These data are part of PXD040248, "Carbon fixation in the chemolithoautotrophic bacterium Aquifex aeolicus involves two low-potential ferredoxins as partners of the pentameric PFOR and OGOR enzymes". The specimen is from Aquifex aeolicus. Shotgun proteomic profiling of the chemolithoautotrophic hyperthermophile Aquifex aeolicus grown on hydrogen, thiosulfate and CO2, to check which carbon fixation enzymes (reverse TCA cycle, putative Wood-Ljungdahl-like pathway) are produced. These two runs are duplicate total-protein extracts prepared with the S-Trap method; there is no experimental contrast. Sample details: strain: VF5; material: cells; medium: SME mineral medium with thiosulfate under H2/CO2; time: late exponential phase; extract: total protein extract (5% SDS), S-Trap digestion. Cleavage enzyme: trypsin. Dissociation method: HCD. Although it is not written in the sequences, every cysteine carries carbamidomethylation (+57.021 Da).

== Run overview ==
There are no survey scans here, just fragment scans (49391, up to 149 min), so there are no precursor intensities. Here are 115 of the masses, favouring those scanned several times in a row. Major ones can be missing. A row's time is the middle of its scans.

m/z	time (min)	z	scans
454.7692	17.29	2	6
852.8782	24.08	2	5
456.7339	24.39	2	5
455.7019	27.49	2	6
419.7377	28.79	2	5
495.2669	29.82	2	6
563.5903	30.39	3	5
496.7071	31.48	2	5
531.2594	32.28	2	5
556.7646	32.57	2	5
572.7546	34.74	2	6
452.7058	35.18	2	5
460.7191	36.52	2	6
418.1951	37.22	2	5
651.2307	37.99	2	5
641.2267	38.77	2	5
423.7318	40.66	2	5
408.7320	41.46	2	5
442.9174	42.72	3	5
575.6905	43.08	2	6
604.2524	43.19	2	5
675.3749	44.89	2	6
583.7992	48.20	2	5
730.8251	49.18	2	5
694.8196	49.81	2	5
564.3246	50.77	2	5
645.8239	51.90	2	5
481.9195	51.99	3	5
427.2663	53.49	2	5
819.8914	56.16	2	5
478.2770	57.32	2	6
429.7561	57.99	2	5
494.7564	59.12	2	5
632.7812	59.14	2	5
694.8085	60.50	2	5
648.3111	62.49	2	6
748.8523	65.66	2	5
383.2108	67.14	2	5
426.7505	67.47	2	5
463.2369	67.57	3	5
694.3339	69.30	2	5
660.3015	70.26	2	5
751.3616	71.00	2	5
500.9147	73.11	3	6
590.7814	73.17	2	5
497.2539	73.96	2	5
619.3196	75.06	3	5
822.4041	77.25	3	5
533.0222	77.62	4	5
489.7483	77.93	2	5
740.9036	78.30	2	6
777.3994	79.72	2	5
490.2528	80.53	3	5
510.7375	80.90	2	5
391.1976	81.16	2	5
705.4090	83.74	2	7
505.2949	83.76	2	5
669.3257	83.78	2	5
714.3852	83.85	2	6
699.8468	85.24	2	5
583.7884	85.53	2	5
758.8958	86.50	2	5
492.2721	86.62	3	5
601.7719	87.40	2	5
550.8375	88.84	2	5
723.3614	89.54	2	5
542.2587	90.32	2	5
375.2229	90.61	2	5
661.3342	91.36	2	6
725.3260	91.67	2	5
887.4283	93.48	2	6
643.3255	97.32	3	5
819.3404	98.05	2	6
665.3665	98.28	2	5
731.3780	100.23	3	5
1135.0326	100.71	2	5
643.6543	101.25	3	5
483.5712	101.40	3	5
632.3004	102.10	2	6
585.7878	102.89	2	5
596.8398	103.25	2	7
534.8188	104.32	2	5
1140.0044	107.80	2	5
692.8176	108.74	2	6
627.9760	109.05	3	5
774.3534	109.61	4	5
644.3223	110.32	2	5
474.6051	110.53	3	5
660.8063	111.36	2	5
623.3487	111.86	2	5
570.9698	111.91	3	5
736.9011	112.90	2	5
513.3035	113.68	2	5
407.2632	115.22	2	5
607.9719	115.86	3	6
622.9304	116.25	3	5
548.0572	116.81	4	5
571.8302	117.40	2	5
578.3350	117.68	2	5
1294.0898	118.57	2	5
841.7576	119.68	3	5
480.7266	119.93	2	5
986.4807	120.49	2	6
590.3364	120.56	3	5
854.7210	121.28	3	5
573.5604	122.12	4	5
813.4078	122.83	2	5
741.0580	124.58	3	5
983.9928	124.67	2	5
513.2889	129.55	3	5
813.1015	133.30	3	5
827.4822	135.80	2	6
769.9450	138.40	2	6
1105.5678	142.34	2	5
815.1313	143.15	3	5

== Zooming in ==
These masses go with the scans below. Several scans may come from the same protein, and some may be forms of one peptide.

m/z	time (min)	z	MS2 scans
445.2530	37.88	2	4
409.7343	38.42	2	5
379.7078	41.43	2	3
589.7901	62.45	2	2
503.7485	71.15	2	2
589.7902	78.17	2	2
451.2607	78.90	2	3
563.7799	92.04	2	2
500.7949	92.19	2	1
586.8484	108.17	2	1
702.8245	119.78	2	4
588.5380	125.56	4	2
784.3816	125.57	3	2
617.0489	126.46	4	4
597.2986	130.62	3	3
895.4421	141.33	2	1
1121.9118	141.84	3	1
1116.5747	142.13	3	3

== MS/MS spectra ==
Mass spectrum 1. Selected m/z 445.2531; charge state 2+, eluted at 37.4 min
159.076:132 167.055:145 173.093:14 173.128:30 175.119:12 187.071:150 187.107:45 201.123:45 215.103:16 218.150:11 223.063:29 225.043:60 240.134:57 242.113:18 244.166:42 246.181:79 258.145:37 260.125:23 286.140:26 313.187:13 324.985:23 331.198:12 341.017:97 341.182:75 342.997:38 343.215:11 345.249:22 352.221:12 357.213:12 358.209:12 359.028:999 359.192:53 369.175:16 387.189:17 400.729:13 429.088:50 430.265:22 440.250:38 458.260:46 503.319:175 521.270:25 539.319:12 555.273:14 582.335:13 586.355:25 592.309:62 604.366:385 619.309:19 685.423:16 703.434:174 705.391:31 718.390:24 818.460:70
Possible identities:
  ADVTGTVVK - 99%
From: Elongation factor Tu (tufA, O66429)
Identified fragments:
ion	m/z
y2	246.18
y3	345.25
y5	503.32
y6	604.37
y7	703.43
y7 2+	352.22
y8	818.46
b2	187.07
b3	286.14
b4	387.19
y6-H2O	586.36
y7-H2O	685.42
y7-H2O 2+	343.22
y8-H2O 2+	400.73
b4-H2O	369.18
a2	159.08
a3	258.15
a4	359.19
int. TGT-H2O	242.11
int. TGT	260.13
int. GTVV	357.21

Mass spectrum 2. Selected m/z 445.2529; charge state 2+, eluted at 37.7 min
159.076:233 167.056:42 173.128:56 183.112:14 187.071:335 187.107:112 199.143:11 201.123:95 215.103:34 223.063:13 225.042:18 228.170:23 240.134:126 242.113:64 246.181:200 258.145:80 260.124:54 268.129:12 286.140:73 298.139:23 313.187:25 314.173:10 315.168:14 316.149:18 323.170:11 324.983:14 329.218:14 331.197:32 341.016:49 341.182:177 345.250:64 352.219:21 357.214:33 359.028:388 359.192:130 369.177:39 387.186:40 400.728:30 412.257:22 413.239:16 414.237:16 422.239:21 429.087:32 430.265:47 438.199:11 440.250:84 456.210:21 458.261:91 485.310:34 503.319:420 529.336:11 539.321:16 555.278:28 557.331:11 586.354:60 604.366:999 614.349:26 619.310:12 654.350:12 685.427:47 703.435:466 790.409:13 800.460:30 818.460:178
The same precursor as scan 1 and at about the same time. Shared peaks include that scan's b4, y2, y3, y5, y6, y7, y7 2+ and y8.
Possible identities:
  ADVTGTVVK - 99%
From: Elongation factor Tu (tufA, O66429)
Identified fragments:
ion	m/z
y2	246.18
y3	345.25
y5	503.32
y6	604.37
y7	703.44
y7 2+	352.22
y8	818.46
b2	187.07
b3	286.14
b4	387.19
y2-H2O	228.17
y5-H2O	485.31
y6-H2O	586.35
y7-H2O	685.43
y8-H2O 2+	400.73
b3-H2O	268.13
b4-H2O	369.18
a2	159.08
a3	258.15
a4	359.19
int. VT-CO	173.13
int. VT-H2O	183.11
int. DV-CO	187.11
int. VV	199.14
int. VT	201.12
int. DV	215.10
int. TGT-H2O	242.11
int. TGT	260.12
int. DVT-H2O	298.14
int. DVT	316.15
int. GTVV	357.21

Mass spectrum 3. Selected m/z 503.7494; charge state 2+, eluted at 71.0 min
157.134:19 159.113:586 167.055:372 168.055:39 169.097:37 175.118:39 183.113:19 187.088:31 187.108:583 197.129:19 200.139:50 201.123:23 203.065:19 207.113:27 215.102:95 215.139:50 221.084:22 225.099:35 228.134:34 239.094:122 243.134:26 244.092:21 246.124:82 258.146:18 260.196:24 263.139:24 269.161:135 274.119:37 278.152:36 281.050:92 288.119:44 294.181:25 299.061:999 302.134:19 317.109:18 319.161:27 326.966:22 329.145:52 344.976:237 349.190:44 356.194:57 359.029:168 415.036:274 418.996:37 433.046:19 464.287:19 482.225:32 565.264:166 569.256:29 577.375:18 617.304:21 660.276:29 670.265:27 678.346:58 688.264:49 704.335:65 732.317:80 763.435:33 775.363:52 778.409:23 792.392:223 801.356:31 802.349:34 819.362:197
Possible identities:
  DVNISEAMK - 98%
From: Ribosome hibernation promoting factor (hpf, O67537)
Identified fragments:
ion	m/z
y2	278.15
y3	349.19
y5	565.26
y6	678.35
y7	792.39
b2	215.10
b3	329.15
y7-NH3	775.36
a2	187.11
int. SEA	288.12

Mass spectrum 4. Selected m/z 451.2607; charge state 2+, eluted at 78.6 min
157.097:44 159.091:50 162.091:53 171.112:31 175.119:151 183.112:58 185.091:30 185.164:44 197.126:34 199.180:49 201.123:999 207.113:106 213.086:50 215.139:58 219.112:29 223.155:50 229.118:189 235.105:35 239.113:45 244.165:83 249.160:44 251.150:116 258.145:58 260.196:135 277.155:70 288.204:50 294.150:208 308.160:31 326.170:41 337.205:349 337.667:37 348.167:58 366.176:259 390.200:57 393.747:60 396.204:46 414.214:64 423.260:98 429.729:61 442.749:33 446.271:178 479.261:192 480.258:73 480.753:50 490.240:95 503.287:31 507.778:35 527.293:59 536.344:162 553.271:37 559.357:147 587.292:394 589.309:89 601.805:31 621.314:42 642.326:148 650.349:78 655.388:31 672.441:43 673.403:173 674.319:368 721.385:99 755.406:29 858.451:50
Possible identities:
  DLHLYLK - 99%
From: Ribosome hibernation promoting factor (hpf, O67537)
Identified fragments:
ion	m/z
y2	260.20
y3	423.26
y4	536.34
y5	673.40
y5 2+	337.21
y6 2+	393.75
b2	229.12
b3	366.18
b4	479.26
b5	642.33
b6	755.41
b3-H2O	348.17
a2	201.12
p-NH3 2+	442.75
int. LH-CO	223.16
int. LY-CO	249.16
int. LH	251.15
int. LY	277.16
int. HLY	414.21

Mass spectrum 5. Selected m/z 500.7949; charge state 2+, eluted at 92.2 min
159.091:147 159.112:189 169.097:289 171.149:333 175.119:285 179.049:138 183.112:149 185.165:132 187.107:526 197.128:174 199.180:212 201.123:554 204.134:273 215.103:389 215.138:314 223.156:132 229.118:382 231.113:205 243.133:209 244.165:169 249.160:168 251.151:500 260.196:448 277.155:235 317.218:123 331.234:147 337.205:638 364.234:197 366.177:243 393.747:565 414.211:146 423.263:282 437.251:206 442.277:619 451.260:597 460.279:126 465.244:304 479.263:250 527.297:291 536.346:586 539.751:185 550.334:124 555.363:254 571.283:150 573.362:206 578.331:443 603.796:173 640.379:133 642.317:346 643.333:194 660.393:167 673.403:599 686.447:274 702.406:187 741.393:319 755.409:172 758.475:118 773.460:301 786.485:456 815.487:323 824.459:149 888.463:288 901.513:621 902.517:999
Relative to scan 4, this peptide measures about 99.07 Da heavier. Shared peaks include scan 4's y2, y3, y4, y5, y5 2+ and y6 2+. Shifted by that mass: scan 4's b3 to 465.24 (b4 here), b4 to 578.33 (b5 here), b5 to 741.39 (b6 here).
Possible identities:
  VDLHLYLK - 99%
From: Ribosome hibernation promoting factor (hpf, O67537)
Identified fragments:
ion	m/z
y2	260.20
y3	423.26
y4	536.35
y5	673.40
y5 2+	337.21
y6	786.49
y6 2+	393.75
y7	901.51
y7 2+	451.26
b2	215.10
b4	465.24
b5	578.33
b6	741.39
a2	187.11
a4	437.25
a5	550.33
int. LHL	364.23
int. DLH	366.18
int. HLY	414.21
int. DLHL	479.26
int. LHLY	527.30

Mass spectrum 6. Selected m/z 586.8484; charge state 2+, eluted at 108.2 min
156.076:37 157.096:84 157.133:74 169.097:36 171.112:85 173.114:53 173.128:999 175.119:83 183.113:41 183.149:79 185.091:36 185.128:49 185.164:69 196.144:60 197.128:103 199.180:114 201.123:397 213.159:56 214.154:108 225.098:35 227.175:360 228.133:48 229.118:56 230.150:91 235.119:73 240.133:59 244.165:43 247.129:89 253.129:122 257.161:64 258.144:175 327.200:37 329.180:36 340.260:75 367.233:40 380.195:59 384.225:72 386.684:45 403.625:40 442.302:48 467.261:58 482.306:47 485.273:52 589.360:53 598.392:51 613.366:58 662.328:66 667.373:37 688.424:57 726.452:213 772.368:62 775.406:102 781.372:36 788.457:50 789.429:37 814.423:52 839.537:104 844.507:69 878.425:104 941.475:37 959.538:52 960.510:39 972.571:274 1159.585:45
Possible identities:
  TVGAGVVTKILD - 99%
From: Elongation factor Tu (tufA, O66429)
Identified fragments:
ion	m/z
y2	247.13
y5	589.36
y6	688.42
y8	844.51
y10	972.57
b2	201.12
b3	258.14
b4	329.18
b6	485.27
y2-H2O	229.12
b2-H2O	183.11
b3-H2O	240.13
b6-H2O	467.26
b8-H2O	667.37
a2	173.13
a3	230.15
int. VG	157.10
int. IL-CO	199.18
int. IL	227.18
int. VGA	228.13
int. AGVV	327.20
int. VTKI	442.30

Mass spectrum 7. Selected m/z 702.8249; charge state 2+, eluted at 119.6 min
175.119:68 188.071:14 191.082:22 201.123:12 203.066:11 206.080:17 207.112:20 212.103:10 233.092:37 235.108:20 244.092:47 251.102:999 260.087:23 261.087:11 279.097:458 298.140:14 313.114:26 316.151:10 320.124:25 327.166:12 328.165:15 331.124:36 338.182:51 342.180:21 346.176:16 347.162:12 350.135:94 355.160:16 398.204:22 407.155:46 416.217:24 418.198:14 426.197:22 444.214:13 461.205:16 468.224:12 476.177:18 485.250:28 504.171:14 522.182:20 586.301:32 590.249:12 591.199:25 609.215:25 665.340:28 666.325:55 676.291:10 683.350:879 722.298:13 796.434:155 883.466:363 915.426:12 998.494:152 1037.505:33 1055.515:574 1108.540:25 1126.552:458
Possible identities:
  DYAGDSLPTFYR - 99%
From: Ribosome hibernation promoting factor (hpf, O67537)
Identified fragments:
ion	m/z
y1	175.12
y2	338.18
y3	485.25
y4	586.30
y5	683.35
y6	796.43
y7	883.47
y8	998.49
y9	1055.52
y10	1126.55
b2	279.10
b3	350.14
b4	407.16
b5	522.18
b6	609.22
b7	722.30
y3-NH3	468.22
y5-H2O	665.34
y5-NH3	666.33
y9-H2O	1037.51
y10-H2O	1108.54
b2-H2O	261.09
b5-H2O	504.17
b6-H2O	591.20
a2	251.10
int. SL	201.12
int. DS	203.07
int. YA-CO	207.11
int. YA	235.11
int. AGD	244.09
int. GDS	260.09
int. DSL-H2O	298.14
int. DSL	316.15
int. PTF-H2O	328.17
int. AGDS	331.12
int. PTF	346.18

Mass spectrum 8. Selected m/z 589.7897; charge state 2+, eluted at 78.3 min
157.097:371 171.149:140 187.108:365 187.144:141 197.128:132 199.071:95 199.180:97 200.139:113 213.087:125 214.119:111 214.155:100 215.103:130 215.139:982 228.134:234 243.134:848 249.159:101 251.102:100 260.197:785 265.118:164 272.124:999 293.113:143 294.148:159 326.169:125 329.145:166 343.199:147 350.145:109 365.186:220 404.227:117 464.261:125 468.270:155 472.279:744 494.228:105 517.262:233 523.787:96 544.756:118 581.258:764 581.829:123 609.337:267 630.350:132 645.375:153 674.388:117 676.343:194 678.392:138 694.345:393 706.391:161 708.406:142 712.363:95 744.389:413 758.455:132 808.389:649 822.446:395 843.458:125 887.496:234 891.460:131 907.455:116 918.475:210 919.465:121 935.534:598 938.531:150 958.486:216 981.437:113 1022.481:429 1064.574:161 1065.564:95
Possible identities:
  GVDVNISEAM(+15.99)K - 99%
From: Ribosome hibernation promoting factor (hpf, O67537)
Identified fragments:
ion	m/z
y2	294.15
y3	365.19
y4	494.23
y5	581.26
y6	694.35
y7	808.39
y8	907.46
y9	1022.48
b2	157.10
b3	272.12
y5-CH4SO	517.26
y6-CH4SO	630.35
y7-CH4SO	744.39
y8-CH4SO	843.46
y9-CH4SO	958.49
int. DVN	329.15
Probable co-eluting peptide: LELNVHPDIK, charge 2, m/z 589.33; its peaks: b2 243.13, y2 260.20, y4 472.28, y5 609.34, b6 706.39, y6 708.41, y7 822.45, y8 935.53, y9 1064.57

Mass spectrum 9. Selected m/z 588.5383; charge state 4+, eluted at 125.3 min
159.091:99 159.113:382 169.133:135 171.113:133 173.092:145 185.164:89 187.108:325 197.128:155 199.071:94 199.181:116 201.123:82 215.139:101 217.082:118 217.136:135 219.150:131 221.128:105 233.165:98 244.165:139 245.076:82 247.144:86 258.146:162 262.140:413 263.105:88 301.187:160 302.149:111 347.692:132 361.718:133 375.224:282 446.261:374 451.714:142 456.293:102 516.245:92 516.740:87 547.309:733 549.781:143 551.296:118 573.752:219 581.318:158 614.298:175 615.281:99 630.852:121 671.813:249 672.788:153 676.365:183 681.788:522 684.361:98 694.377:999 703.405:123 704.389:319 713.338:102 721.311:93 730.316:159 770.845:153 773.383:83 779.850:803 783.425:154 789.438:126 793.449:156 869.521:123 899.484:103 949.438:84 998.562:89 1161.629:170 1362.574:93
Possible identities:
  VPHGAIHAWEEDTDVFTAIDK - 99%
From: Ribosome hibernation promoting factor (hpf, O67537)
Identified fragments:
ion	m/z
y2	262.14
y3	375.22
y4	446.26
y5	547.31
y6	694.38
y6 2+	347.69
y7	793.45
b2	197.13
b8	783.43
b10 2+	549.78
b11 2+	614.30
b12 2+	671.81
b14 2+	779.85
y6-H2O	676.37
b13-H2O 2+	713.34
b14-H2O 2+	770.85
a2	169.13
int. TA	173.09
int. DT-H2O	199.07
int. DT	217.08
int. VF-CO	219.15
int. ED	245.08
int. VF	247.14
W immonium	159.09

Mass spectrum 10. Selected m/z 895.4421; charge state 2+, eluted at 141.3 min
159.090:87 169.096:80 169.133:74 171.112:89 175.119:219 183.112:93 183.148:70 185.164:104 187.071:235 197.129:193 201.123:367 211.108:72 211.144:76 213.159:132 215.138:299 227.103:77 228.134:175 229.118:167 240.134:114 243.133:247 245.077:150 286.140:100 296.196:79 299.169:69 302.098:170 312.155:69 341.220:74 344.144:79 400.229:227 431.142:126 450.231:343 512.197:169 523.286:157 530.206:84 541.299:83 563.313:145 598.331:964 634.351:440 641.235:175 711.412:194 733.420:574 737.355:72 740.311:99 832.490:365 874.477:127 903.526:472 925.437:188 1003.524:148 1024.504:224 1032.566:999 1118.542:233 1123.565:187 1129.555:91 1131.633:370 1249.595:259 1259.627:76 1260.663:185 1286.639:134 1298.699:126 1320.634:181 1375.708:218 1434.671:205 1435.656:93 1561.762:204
Possible identities:
  EVGEDEVEAVVAISSTR - 99%
From: Ribosome hibernation promoting factor (hpf, O67537)
Identified fragments:
ion	m/z
y1	175.12
y4	450.23
y5	563.31
y6	634.35
y7	733.42
y8	832.49
y9	903.53
y10	1032.57
y11	1131.63
y13	1375.71
y15	1561.76
b2	229.12
b3	286.14
b5	530.21
b2-H2O	211.11
b5-H2O	512.20
b6-H2O	641.24
b7-H2O	740.31
a2	201.12
int. AV	171.11
int. GE	187.07
int. ED	245.08
int. GED	302.10
int. AVVA	341.22
int. DEV	344.14
int. GEDE	431.14

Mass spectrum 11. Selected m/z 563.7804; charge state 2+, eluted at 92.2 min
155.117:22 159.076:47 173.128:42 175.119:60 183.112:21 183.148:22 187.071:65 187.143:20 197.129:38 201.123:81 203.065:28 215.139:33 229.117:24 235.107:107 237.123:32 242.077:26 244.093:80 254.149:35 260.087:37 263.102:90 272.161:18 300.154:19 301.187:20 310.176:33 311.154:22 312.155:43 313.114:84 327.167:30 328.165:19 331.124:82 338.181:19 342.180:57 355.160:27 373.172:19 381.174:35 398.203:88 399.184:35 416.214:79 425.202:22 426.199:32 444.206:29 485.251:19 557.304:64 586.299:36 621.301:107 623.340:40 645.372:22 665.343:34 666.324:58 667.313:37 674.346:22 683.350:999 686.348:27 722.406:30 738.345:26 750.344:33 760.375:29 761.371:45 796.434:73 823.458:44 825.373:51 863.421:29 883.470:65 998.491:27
Compared with scan 7, the neutral mass is about 278.09 Da lighter. Shared peaks include that scan's y1, y2, y3, y4, y5, y6, y7 and y8. Shifted by that mass: scan 7's b5 to 244.09 (b3 here), b6 to 331.12 (b4 here), b7 to 444.21 (b5 here).
Possible identities:
  AGDSLPTFYR - 99%
From: Ribosome hibernation promoting factor (hpf, O67537)
Identified fragments:
ion	m/z
y1	175.12
y2	338.18
y3	485.25
y4	586.30
y5	683.35
y5 2+	342.18
y6	796.43
y7	883.47
y8	998.49
b3	244.09
b4	331.12
b5	444.21
y5-H2O	665.34
y5-NH3	666.32
b4-H2O	313.11
b5-H2O	426.20
a5	416.21
int. SL-CO	173.13
int. SL-H2O	183.11
int. SL	201.12
int. DS	203.07
int. GDS-H2O	242.08
int. GDS	260.09
int. GDSL	373.17

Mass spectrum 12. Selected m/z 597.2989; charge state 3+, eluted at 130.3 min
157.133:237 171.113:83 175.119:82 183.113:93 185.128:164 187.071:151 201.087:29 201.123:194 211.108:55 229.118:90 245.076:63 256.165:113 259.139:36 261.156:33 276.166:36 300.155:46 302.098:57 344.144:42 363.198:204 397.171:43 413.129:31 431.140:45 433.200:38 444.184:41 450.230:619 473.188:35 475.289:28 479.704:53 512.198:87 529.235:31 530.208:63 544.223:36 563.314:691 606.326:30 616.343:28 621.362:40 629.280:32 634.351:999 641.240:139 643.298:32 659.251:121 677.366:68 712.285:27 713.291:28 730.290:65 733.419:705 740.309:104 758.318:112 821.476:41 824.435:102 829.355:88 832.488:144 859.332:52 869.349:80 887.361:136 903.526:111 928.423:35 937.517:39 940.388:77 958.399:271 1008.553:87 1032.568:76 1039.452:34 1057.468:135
The same neutral mass as scan 10, in a different charge state, but 11 min earlier. The peaks in common include that scan's y1, y4, y5, y6, y7, y8, y9 and y10.
Possible identities:
  EVGEDEVEAVVAISSTR - 99%
From: Ribosome hibernation promoting factor (hpf, O67537)
Identified fragments:
ion	m/z
y1	175.12
y2	276.17
y3	363.20
y4	450.23
y5	563.31
y6	634.35
y7	733.42
y8	832.49
y9	903.53
y10	1032.57
b2	229.12
b5	530.21
b6	659.25
b7	758.32
b8	887.36
b9	958.40
b10	1057.47
y2-NH3	259.14
y4-NH3	433.20
y6-H2O	616.34
b2-H2O	211.11
b4-H2O	397.17
b5-H2O	512.20
b6-H2O	641.24
b7-H2O	740.31
b8-H2O	869.35
b9-H2O	940.39
b10-H2O	1039.45
a2	201.12
int. AI-CO	157.13
int. AV	171.11
int. AI	185.13
int. GE	187.07
int. EA	201.09
int. ED	245.08
int. VEA	300.16
int. GED	302.10
int. DEV	344.14
int. GEDE	431.14
int. EDEV	473.19

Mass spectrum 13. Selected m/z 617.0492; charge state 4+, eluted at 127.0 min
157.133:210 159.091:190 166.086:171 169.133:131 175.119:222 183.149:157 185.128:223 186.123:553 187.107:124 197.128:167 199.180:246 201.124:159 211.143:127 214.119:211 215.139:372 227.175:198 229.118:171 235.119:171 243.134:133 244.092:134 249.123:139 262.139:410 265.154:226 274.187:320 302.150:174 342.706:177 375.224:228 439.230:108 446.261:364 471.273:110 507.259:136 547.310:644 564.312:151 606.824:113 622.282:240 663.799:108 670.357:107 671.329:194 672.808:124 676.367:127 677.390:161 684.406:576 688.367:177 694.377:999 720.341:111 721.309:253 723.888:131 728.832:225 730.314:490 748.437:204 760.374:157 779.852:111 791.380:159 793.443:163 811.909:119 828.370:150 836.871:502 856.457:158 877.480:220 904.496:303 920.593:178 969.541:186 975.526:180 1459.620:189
Against scan 9, the neutral mass is about 114.04 Da heavier. Recurring here: that scan's y2, y3, y4, y5, y6 and y7. Shifted by that mass, divided by the ion's charge: that scan's b12 2+ to 728.83 (b13 2+ here), b14 2+ to 836.87 (b15 2+ here).
Possible identities:
  NVPHGAIHAWEEDTDVFTAIDK - 90%
From: Ribosome hibernation promoting factor (hpf, O67537)
Identified fragments:
ion	m/z
y2	262.14
y3	375.22
y4	446.26
y5	547.31
y6	694.38
y7	793.44
b2	214.12
b13 2+	728.83
b15 2+	836.87
y5-H2O 2+	265.15
y6-H2O	676.37
a2	186.12
W immonium	159.09

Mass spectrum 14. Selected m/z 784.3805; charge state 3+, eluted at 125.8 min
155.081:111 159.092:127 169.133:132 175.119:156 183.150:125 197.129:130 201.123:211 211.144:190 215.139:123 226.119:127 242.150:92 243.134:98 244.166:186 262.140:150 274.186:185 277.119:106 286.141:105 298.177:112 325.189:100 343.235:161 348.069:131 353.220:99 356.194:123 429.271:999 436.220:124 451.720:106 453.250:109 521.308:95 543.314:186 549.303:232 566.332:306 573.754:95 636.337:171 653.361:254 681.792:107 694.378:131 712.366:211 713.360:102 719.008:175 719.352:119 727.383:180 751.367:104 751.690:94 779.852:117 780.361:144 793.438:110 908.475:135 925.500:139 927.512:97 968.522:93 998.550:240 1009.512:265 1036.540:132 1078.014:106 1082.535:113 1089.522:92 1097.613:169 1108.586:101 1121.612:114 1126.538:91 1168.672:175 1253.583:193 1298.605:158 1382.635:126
Same neutral mass as scan 9, at another charge and at about the same time. Shared peaks include scan 9's b2, b14 2+, y2 and y6.
Possible identities:
  VPHGAIHAWEEDTDVFTAIDK - 90%
From: Ribosome hibernation promoting factor (hpf, O67537)
Identified fragments:
ion	m/z
y2	262.14
y6	694.38
y8	908.48
y11	1253.58
y12	1382.64
y19 2+	1078.01
y19 3+	719.01
y20 2+	1126.54
b2	197.13
b14 2+	779.85
a2	169.13
W immonium	159.09
b14 2+ isotope	780.36

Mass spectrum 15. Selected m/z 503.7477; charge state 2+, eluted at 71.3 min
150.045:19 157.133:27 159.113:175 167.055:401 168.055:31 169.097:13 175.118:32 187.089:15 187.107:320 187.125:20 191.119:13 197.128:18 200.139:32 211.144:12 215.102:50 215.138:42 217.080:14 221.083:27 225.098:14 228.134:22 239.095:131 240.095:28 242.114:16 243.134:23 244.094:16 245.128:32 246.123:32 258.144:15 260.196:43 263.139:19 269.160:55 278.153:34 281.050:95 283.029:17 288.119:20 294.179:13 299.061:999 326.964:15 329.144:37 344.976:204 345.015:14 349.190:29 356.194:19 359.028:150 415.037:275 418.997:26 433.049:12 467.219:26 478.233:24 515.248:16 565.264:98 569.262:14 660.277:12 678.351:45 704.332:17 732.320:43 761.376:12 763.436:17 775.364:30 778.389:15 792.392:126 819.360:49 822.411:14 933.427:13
The same precursor as scan 3 and at about the same time. Recurring here: scan 3's b2, b3, y2, y3, y5, y6 and y7.
Possible identities:
  DVNISEAMK - 95%
From: Ribosome hibernation promoting factor (hpf, O67537)
Identified fragments:
ion	m/z
y2	278.15
y3	349.19
y4	478.23
y5	565.26
y6	678.35
y7	792.39
b2	215.10
b3	329.14
y7-NH3	775.36
a2	187.11

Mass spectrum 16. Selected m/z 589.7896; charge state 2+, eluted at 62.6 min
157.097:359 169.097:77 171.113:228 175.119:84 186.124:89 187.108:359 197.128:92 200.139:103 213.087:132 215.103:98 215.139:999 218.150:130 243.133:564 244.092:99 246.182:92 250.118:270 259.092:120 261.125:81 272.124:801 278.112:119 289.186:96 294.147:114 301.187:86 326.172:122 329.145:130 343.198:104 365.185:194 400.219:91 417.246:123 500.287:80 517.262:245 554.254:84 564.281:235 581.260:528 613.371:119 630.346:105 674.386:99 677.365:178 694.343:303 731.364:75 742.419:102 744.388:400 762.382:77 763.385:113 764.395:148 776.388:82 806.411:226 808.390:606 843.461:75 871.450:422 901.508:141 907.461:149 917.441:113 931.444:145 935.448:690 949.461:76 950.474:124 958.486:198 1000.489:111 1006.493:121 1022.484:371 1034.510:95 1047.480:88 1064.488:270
Same precursor as scan 8, but 16 min earlier. The peaks in common include scan 8's b3, y2, y3, y5, y6, y7, y8 and y9.
Possible identities:
  GVDVNISEAM(+15.99)K - 99%
From: Ribosome hibernation promoting factor (hpf, O67537)
Identified fragments:
ion	m/z
y2	294.15
y3	365.19
y5	581.26
y6	694.34
y7	808.39
y8	907.46
y9	1022.48
b2	157.10
b3	272.12
y3-CH4SO	301.19
y5-CH4SO	517.26
y6-CH4SO	630.35
y7-CH4SO	744.39
y8-CH4SO	843.46
y9-CH4SO	958.49
int. DVN	329.15

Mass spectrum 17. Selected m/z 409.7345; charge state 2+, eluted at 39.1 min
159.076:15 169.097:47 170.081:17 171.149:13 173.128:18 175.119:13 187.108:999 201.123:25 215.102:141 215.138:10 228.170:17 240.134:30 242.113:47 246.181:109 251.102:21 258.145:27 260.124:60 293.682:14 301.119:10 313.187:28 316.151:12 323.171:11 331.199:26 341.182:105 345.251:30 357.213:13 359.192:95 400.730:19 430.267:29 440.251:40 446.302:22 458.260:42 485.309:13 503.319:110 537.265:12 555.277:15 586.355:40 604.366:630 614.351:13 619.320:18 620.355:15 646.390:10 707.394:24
Compared with scan 2, this peptide measures about 71.04 Da lighter. Shared peaks include scan 2's y2, y3, y5 and y6. Shifted by that mass: scan 2's b3 to 215.10 (b2 here), b4 to 316.15 (b3 here).
Possible identities:
  DVTGTVVK - 99%
From: Elongation factor Tu (tufA, O66429)
Identified fragments:
ion	m/z
y2	246.18
y3	345.25
y4	446.30
y5	503.32
y6	604.37
b2	215.10
b3	316.15
y2-H2O	228.17
y4-NH3 2+	215.14
y5-H2O	485.31
y6-H2O	586.36
y6-H2O 2+	293.68
b6-H2O	555.28
a2	187.11
p-H2O 2+	400.73
int. TG	159.08
int. VT-CO	173.13
int. VT	201.12
int. VTG-H2O	240.13
int. TGT-H2O	242.11
int. VTG	258.15
int. TGT	260.12
int. GTVV	357.21
int. VTGT	359.19

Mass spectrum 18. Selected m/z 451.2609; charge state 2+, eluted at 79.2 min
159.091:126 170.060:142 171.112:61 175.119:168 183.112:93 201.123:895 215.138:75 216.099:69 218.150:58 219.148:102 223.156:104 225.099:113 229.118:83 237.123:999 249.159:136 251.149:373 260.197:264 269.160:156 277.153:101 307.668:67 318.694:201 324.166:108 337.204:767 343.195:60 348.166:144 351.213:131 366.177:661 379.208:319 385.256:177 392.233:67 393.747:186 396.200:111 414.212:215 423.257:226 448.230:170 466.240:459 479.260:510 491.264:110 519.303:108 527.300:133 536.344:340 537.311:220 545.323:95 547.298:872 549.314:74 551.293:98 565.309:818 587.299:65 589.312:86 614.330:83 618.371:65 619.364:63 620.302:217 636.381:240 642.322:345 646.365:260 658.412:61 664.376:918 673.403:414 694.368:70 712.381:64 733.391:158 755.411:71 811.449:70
The same precursor as scan 4. Recurring here: that scan's b5, b6, y2, y3, y4, y5, y5 2+ and y6 2+.
Possible identities:
  DLHLYLK - 99%
From: Ribosome hibernation promoting factor (hpf, O67537)
Identified fragments:
ion	m/z
y2	260.20
y3	423.26
y4	536.34
y5	673.40
y5 2+	337.20
y6 2+	393.75
b2	229.12
b3	366.18
b4	479.26
b5	642.32
b6	755.41
b3-H2O	348.17
a2	201.12
a5	614.33
int. HLY	414.21
int. LHLY	527.30

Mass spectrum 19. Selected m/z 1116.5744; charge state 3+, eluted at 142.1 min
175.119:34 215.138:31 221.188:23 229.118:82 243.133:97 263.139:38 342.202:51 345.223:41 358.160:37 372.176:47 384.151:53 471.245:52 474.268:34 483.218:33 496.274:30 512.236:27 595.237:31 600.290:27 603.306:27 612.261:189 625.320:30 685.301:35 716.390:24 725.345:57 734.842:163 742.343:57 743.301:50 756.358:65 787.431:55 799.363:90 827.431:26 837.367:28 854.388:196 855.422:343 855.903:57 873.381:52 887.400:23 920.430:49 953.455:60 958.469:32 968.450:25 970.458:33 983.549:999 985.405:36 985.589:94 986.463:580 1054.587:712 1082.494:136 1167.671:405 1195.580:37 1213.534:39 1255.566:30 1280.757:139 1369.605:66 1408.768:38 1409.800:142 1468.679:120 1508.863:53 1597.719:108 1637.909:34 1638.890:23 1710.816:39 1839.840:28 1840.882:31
Possible identities:
  LPEGVEMVMPGDNVELEVELIAPVALEEGLR - 90%
  PLEGVEMVMPGDNVELEVELIAPVALEEGLR - 5%
The order of two neighbouring residues is in doubt.
From: Elongation factor Tu (tufA, O66429)
Identified fragments for the leading candidate:
ion	m/z
y1	175.12
y3	345.22
y4	474.27
y5	603.31
y6	716.39
y7	787.43
y9	983.55
y10	1054.59
y11	1167.67
y12	1280.76
y13	1409.80
y14	1508.86
y15	1637.91
b5	496.27
b6	625.32
b7	756.36
b8	855.42
b9	986.46
b12	1255.57
b13	1369.61
b14	1468.68
b15	1597.72
b16	1710.82
b17	1839.84
b9-H2O	968.45
a8	827.43
a9	958.47
int. EL-CO	215.14
int. VE	229.12
int. EL	243.13
int. VEL	342.20
int. EVE	358.16
int. ELE	372.18
int. PGDN	384.15
int. VELE	471.25
int. PGDNV	483.22
int. PEGVE	512.24
int. PGDNVE	612.26

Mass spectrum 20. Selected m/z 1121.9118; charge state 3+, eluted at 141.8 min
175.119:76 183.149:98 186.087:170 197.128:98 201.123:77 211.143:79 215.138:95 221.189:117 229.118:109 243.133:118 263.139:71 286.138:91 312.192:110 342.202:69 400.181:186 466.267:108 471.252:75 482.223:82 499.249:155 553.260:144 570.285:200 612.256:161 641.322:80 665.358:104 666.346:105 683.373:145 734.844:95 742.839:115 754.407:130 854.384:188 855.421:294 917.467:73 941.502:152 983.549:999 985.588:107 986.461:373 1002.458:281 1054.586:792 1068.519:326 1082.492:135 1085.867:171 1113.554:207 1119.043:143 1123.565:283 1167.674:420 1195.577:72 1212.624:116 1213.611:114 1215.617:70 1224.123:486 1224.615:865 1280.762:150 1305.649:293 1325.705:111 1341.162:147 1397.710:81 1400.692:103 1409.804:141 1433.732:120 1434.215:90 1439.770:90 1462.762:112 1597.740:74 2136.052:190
Relative to scan 19, the neutral mass is about 16.01 Da heavier. The peaks in common include scan 19's b8, y1, y9, y10, y11, y12 and y13. Shifted by that mass: that scan's b9 to 1002.46.
Possible identities:
  LPEGVEMVM(+15.99)PGDNVELEVELIAPVALEEGLR - 80%
  LPEGVEM(+15.99)VMPGDNVELEVELIAPVALEEGLR - 5%
Localization is not certain.
From: Elongation factor Tu (tufA, O66429)
Identified fragments for the leading candidate:
ion	m/z
y1	175.12
y9	983.55
y10	1054.59
y11	1167.67
y12	1280.76
y13	1409.80
b2	211.14
b8	855.42
b9	1002.46
a2	183.15
a3	312.19
int. EGV	286.14
int. VEL	342.20
int. PGDNVE	612.26
Probable co-eluting peptide: ANVDVAIAYPITPQSETMHLVGDLYAQGYVK, charge 3, m/z 1121.90; its peaks: b2 186.09, b4 400.18, y4 466.27, b5 499.25, b6 570.29, y6 665.36, b7 683.37, b8 754.41, b9 917.47, y8 941.50, y10 1113.55, y11 1212.62, b13 1325.71, y13 1462.76

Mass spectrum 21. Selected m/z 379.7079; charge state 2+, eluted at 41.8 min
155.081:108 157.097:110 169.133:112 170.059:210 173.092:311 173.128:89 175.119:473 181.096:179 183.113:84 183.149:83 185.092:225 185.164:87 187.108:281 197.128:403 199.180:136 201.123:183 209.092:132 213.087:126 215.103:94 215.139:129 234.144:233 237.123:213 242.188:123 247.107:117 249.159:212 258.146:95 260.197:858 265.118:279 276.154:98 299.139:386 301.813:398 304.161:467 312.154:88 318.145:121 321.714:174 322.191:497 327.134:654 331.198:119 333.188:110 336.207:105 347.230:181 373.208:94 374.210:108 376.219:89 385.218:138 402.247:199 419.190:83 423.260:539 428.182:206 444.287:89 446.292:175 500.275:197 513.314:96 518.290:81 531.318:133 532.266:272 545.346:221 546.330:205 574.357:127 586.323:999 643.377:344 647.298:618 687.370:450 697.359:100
Possible identities: unidentified

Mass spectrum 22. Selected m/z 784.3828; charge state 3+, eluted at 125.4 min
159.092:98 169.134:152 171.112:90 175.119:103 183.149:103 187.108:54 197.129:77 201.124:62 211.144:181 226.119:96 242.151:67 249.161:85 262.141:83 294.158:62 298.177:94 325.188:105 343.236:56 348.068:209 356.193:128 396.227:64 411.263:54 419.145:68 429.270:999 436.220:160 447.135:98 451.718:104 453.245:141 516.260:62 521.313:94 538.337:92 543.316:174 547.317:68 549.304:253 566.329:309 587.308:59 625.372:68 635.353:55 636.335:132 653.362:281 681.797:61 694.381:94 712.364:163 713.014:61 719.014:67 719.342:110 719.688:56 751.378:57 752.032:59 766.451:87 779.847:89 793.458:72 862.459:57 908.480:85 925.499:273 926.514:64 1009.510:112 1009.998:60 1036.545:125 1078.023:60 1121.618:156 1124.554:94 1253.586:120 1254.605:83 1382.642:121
Same neutral mass as scan 9, in a different charge state and at about the same time. Shared peaks include that scan's b2, b14 2+, y2, y5, y6 and y7.
Possible identities:
  VPHGAIHAWEEDTDVFTAIDK - 99%
From: Ribosome hibernation promoting factor (hpf, O67537)
Identified fragments:
ion	m/z
y2	262.14
y5	547.32
y6	694.38
y7	793.46
y8	908.48
y9	1009.51
y10	1124.55
y11	1253.59
y12	1382.64
y19 2+	1078.02
y19 3+	719.01
b2	197.13
b14 2+	779.85
b4-H2O 2+	187.11
a2	169.13
W immonium	159.09
y19 3+ isotope	719.34

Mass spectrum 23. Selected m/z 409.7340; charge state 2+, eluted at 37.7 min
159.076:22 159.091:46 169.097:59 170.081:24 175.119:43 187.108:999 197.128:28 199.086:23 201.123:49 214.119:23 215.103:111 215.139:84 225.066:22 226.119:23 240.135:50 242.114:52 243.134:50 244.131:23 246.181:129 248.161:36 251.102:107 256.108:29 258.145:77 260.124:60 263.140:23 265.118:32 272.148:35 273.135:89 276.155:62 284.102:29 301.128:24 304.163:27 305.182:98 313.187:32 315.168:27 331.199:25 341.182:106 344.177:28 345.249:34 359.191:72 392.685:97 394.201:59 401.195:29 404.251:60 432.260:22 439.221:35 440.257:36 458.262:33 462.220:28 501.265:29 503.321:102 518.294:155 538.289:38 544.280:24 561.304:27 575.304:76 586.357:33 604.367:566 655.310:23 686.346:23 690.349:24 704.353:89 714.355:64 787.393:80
Same precursor as scan 17. The peaks in common include scan 17's b2, y2, y3, y5 and y6.
Possible identities:
  DVTGTVVK - 90%
From: Elongation factor Tu (tufA, O66429)
Identified fragments:
ion	m/z
y2	246.18
y3	345.25
y5	503.32
y6	604.37
b2	215.10
y4-NH3 2+	215.14
y6-H2O	586.36
a2	187.11
int. TG	159.08
int. VT	201.12
int. VTG-H2O	240.14
int. TGT-H2O	242.11
int. VTG	258.15
int. TGT	260.12
int. VTGT	359.19

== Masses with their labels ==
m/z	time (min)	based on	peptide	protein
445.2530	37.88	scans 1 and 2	ADVTGTVVK	tufA
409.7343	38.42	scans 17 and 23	DVTGTVVK	tufA
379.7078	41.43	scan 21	unknown	-
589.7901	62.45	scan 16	GVDVNISEAM(+15.99)K	hpf
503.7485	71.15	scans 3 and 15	DVNISEAMK	hpf
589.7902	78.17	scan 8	GVDVNISEAM(+15.99)K	hpf
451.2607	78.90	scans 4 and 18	DLHLYLK	hpf
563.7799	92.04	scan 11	AGDSLPTFYR	hpf
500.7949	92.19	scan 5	VDLHLYLK	hpf
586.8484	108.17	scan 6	TVGAGVVTKILD	tufA
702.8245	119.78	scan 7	DYAGDSLPTFYR	hpf
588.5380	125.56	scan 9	VPHGAIHAWEEDTDVFTAIDK	hpf
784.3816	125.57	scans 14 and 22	VPHGAIHAWEEDTDVFTAIDK	hpf
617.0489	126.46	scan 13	NVPHGAIHAWEEDTDVFTAIDK	hpf
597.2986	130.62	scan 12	EVGEDEVEAVVAISSTR	hpf
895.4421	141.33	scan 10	EVGEDEVEAVVAISSTR	hpf
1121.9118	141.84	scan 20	LPEGVEMVM(+15.99)PGDNVELEVELIAPVALEEGLR (site uncertain)	tufA
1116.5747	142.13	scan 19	LPEGVEMVMPGDNVELEVELIAPVALEEGLR	tufA

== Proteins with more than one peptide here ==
- Scans 1, 2, 6, 17, 19, 20 and 23: 4 peptides of Elongation factor Tu (tufA, O66429). These scans cover residues 346-385 and 394-405 of its 405 residues.
- Scans 3, 4, 5, 7, 8, 9, 10, 11, 12, 13, 14, 15, 16, 18 and 22: 9 peptides of Ribosome hibernation promoting factor (hpf, O67537). These scans cover residues 26-36, 52-68 and 73-114 of its 218 residues.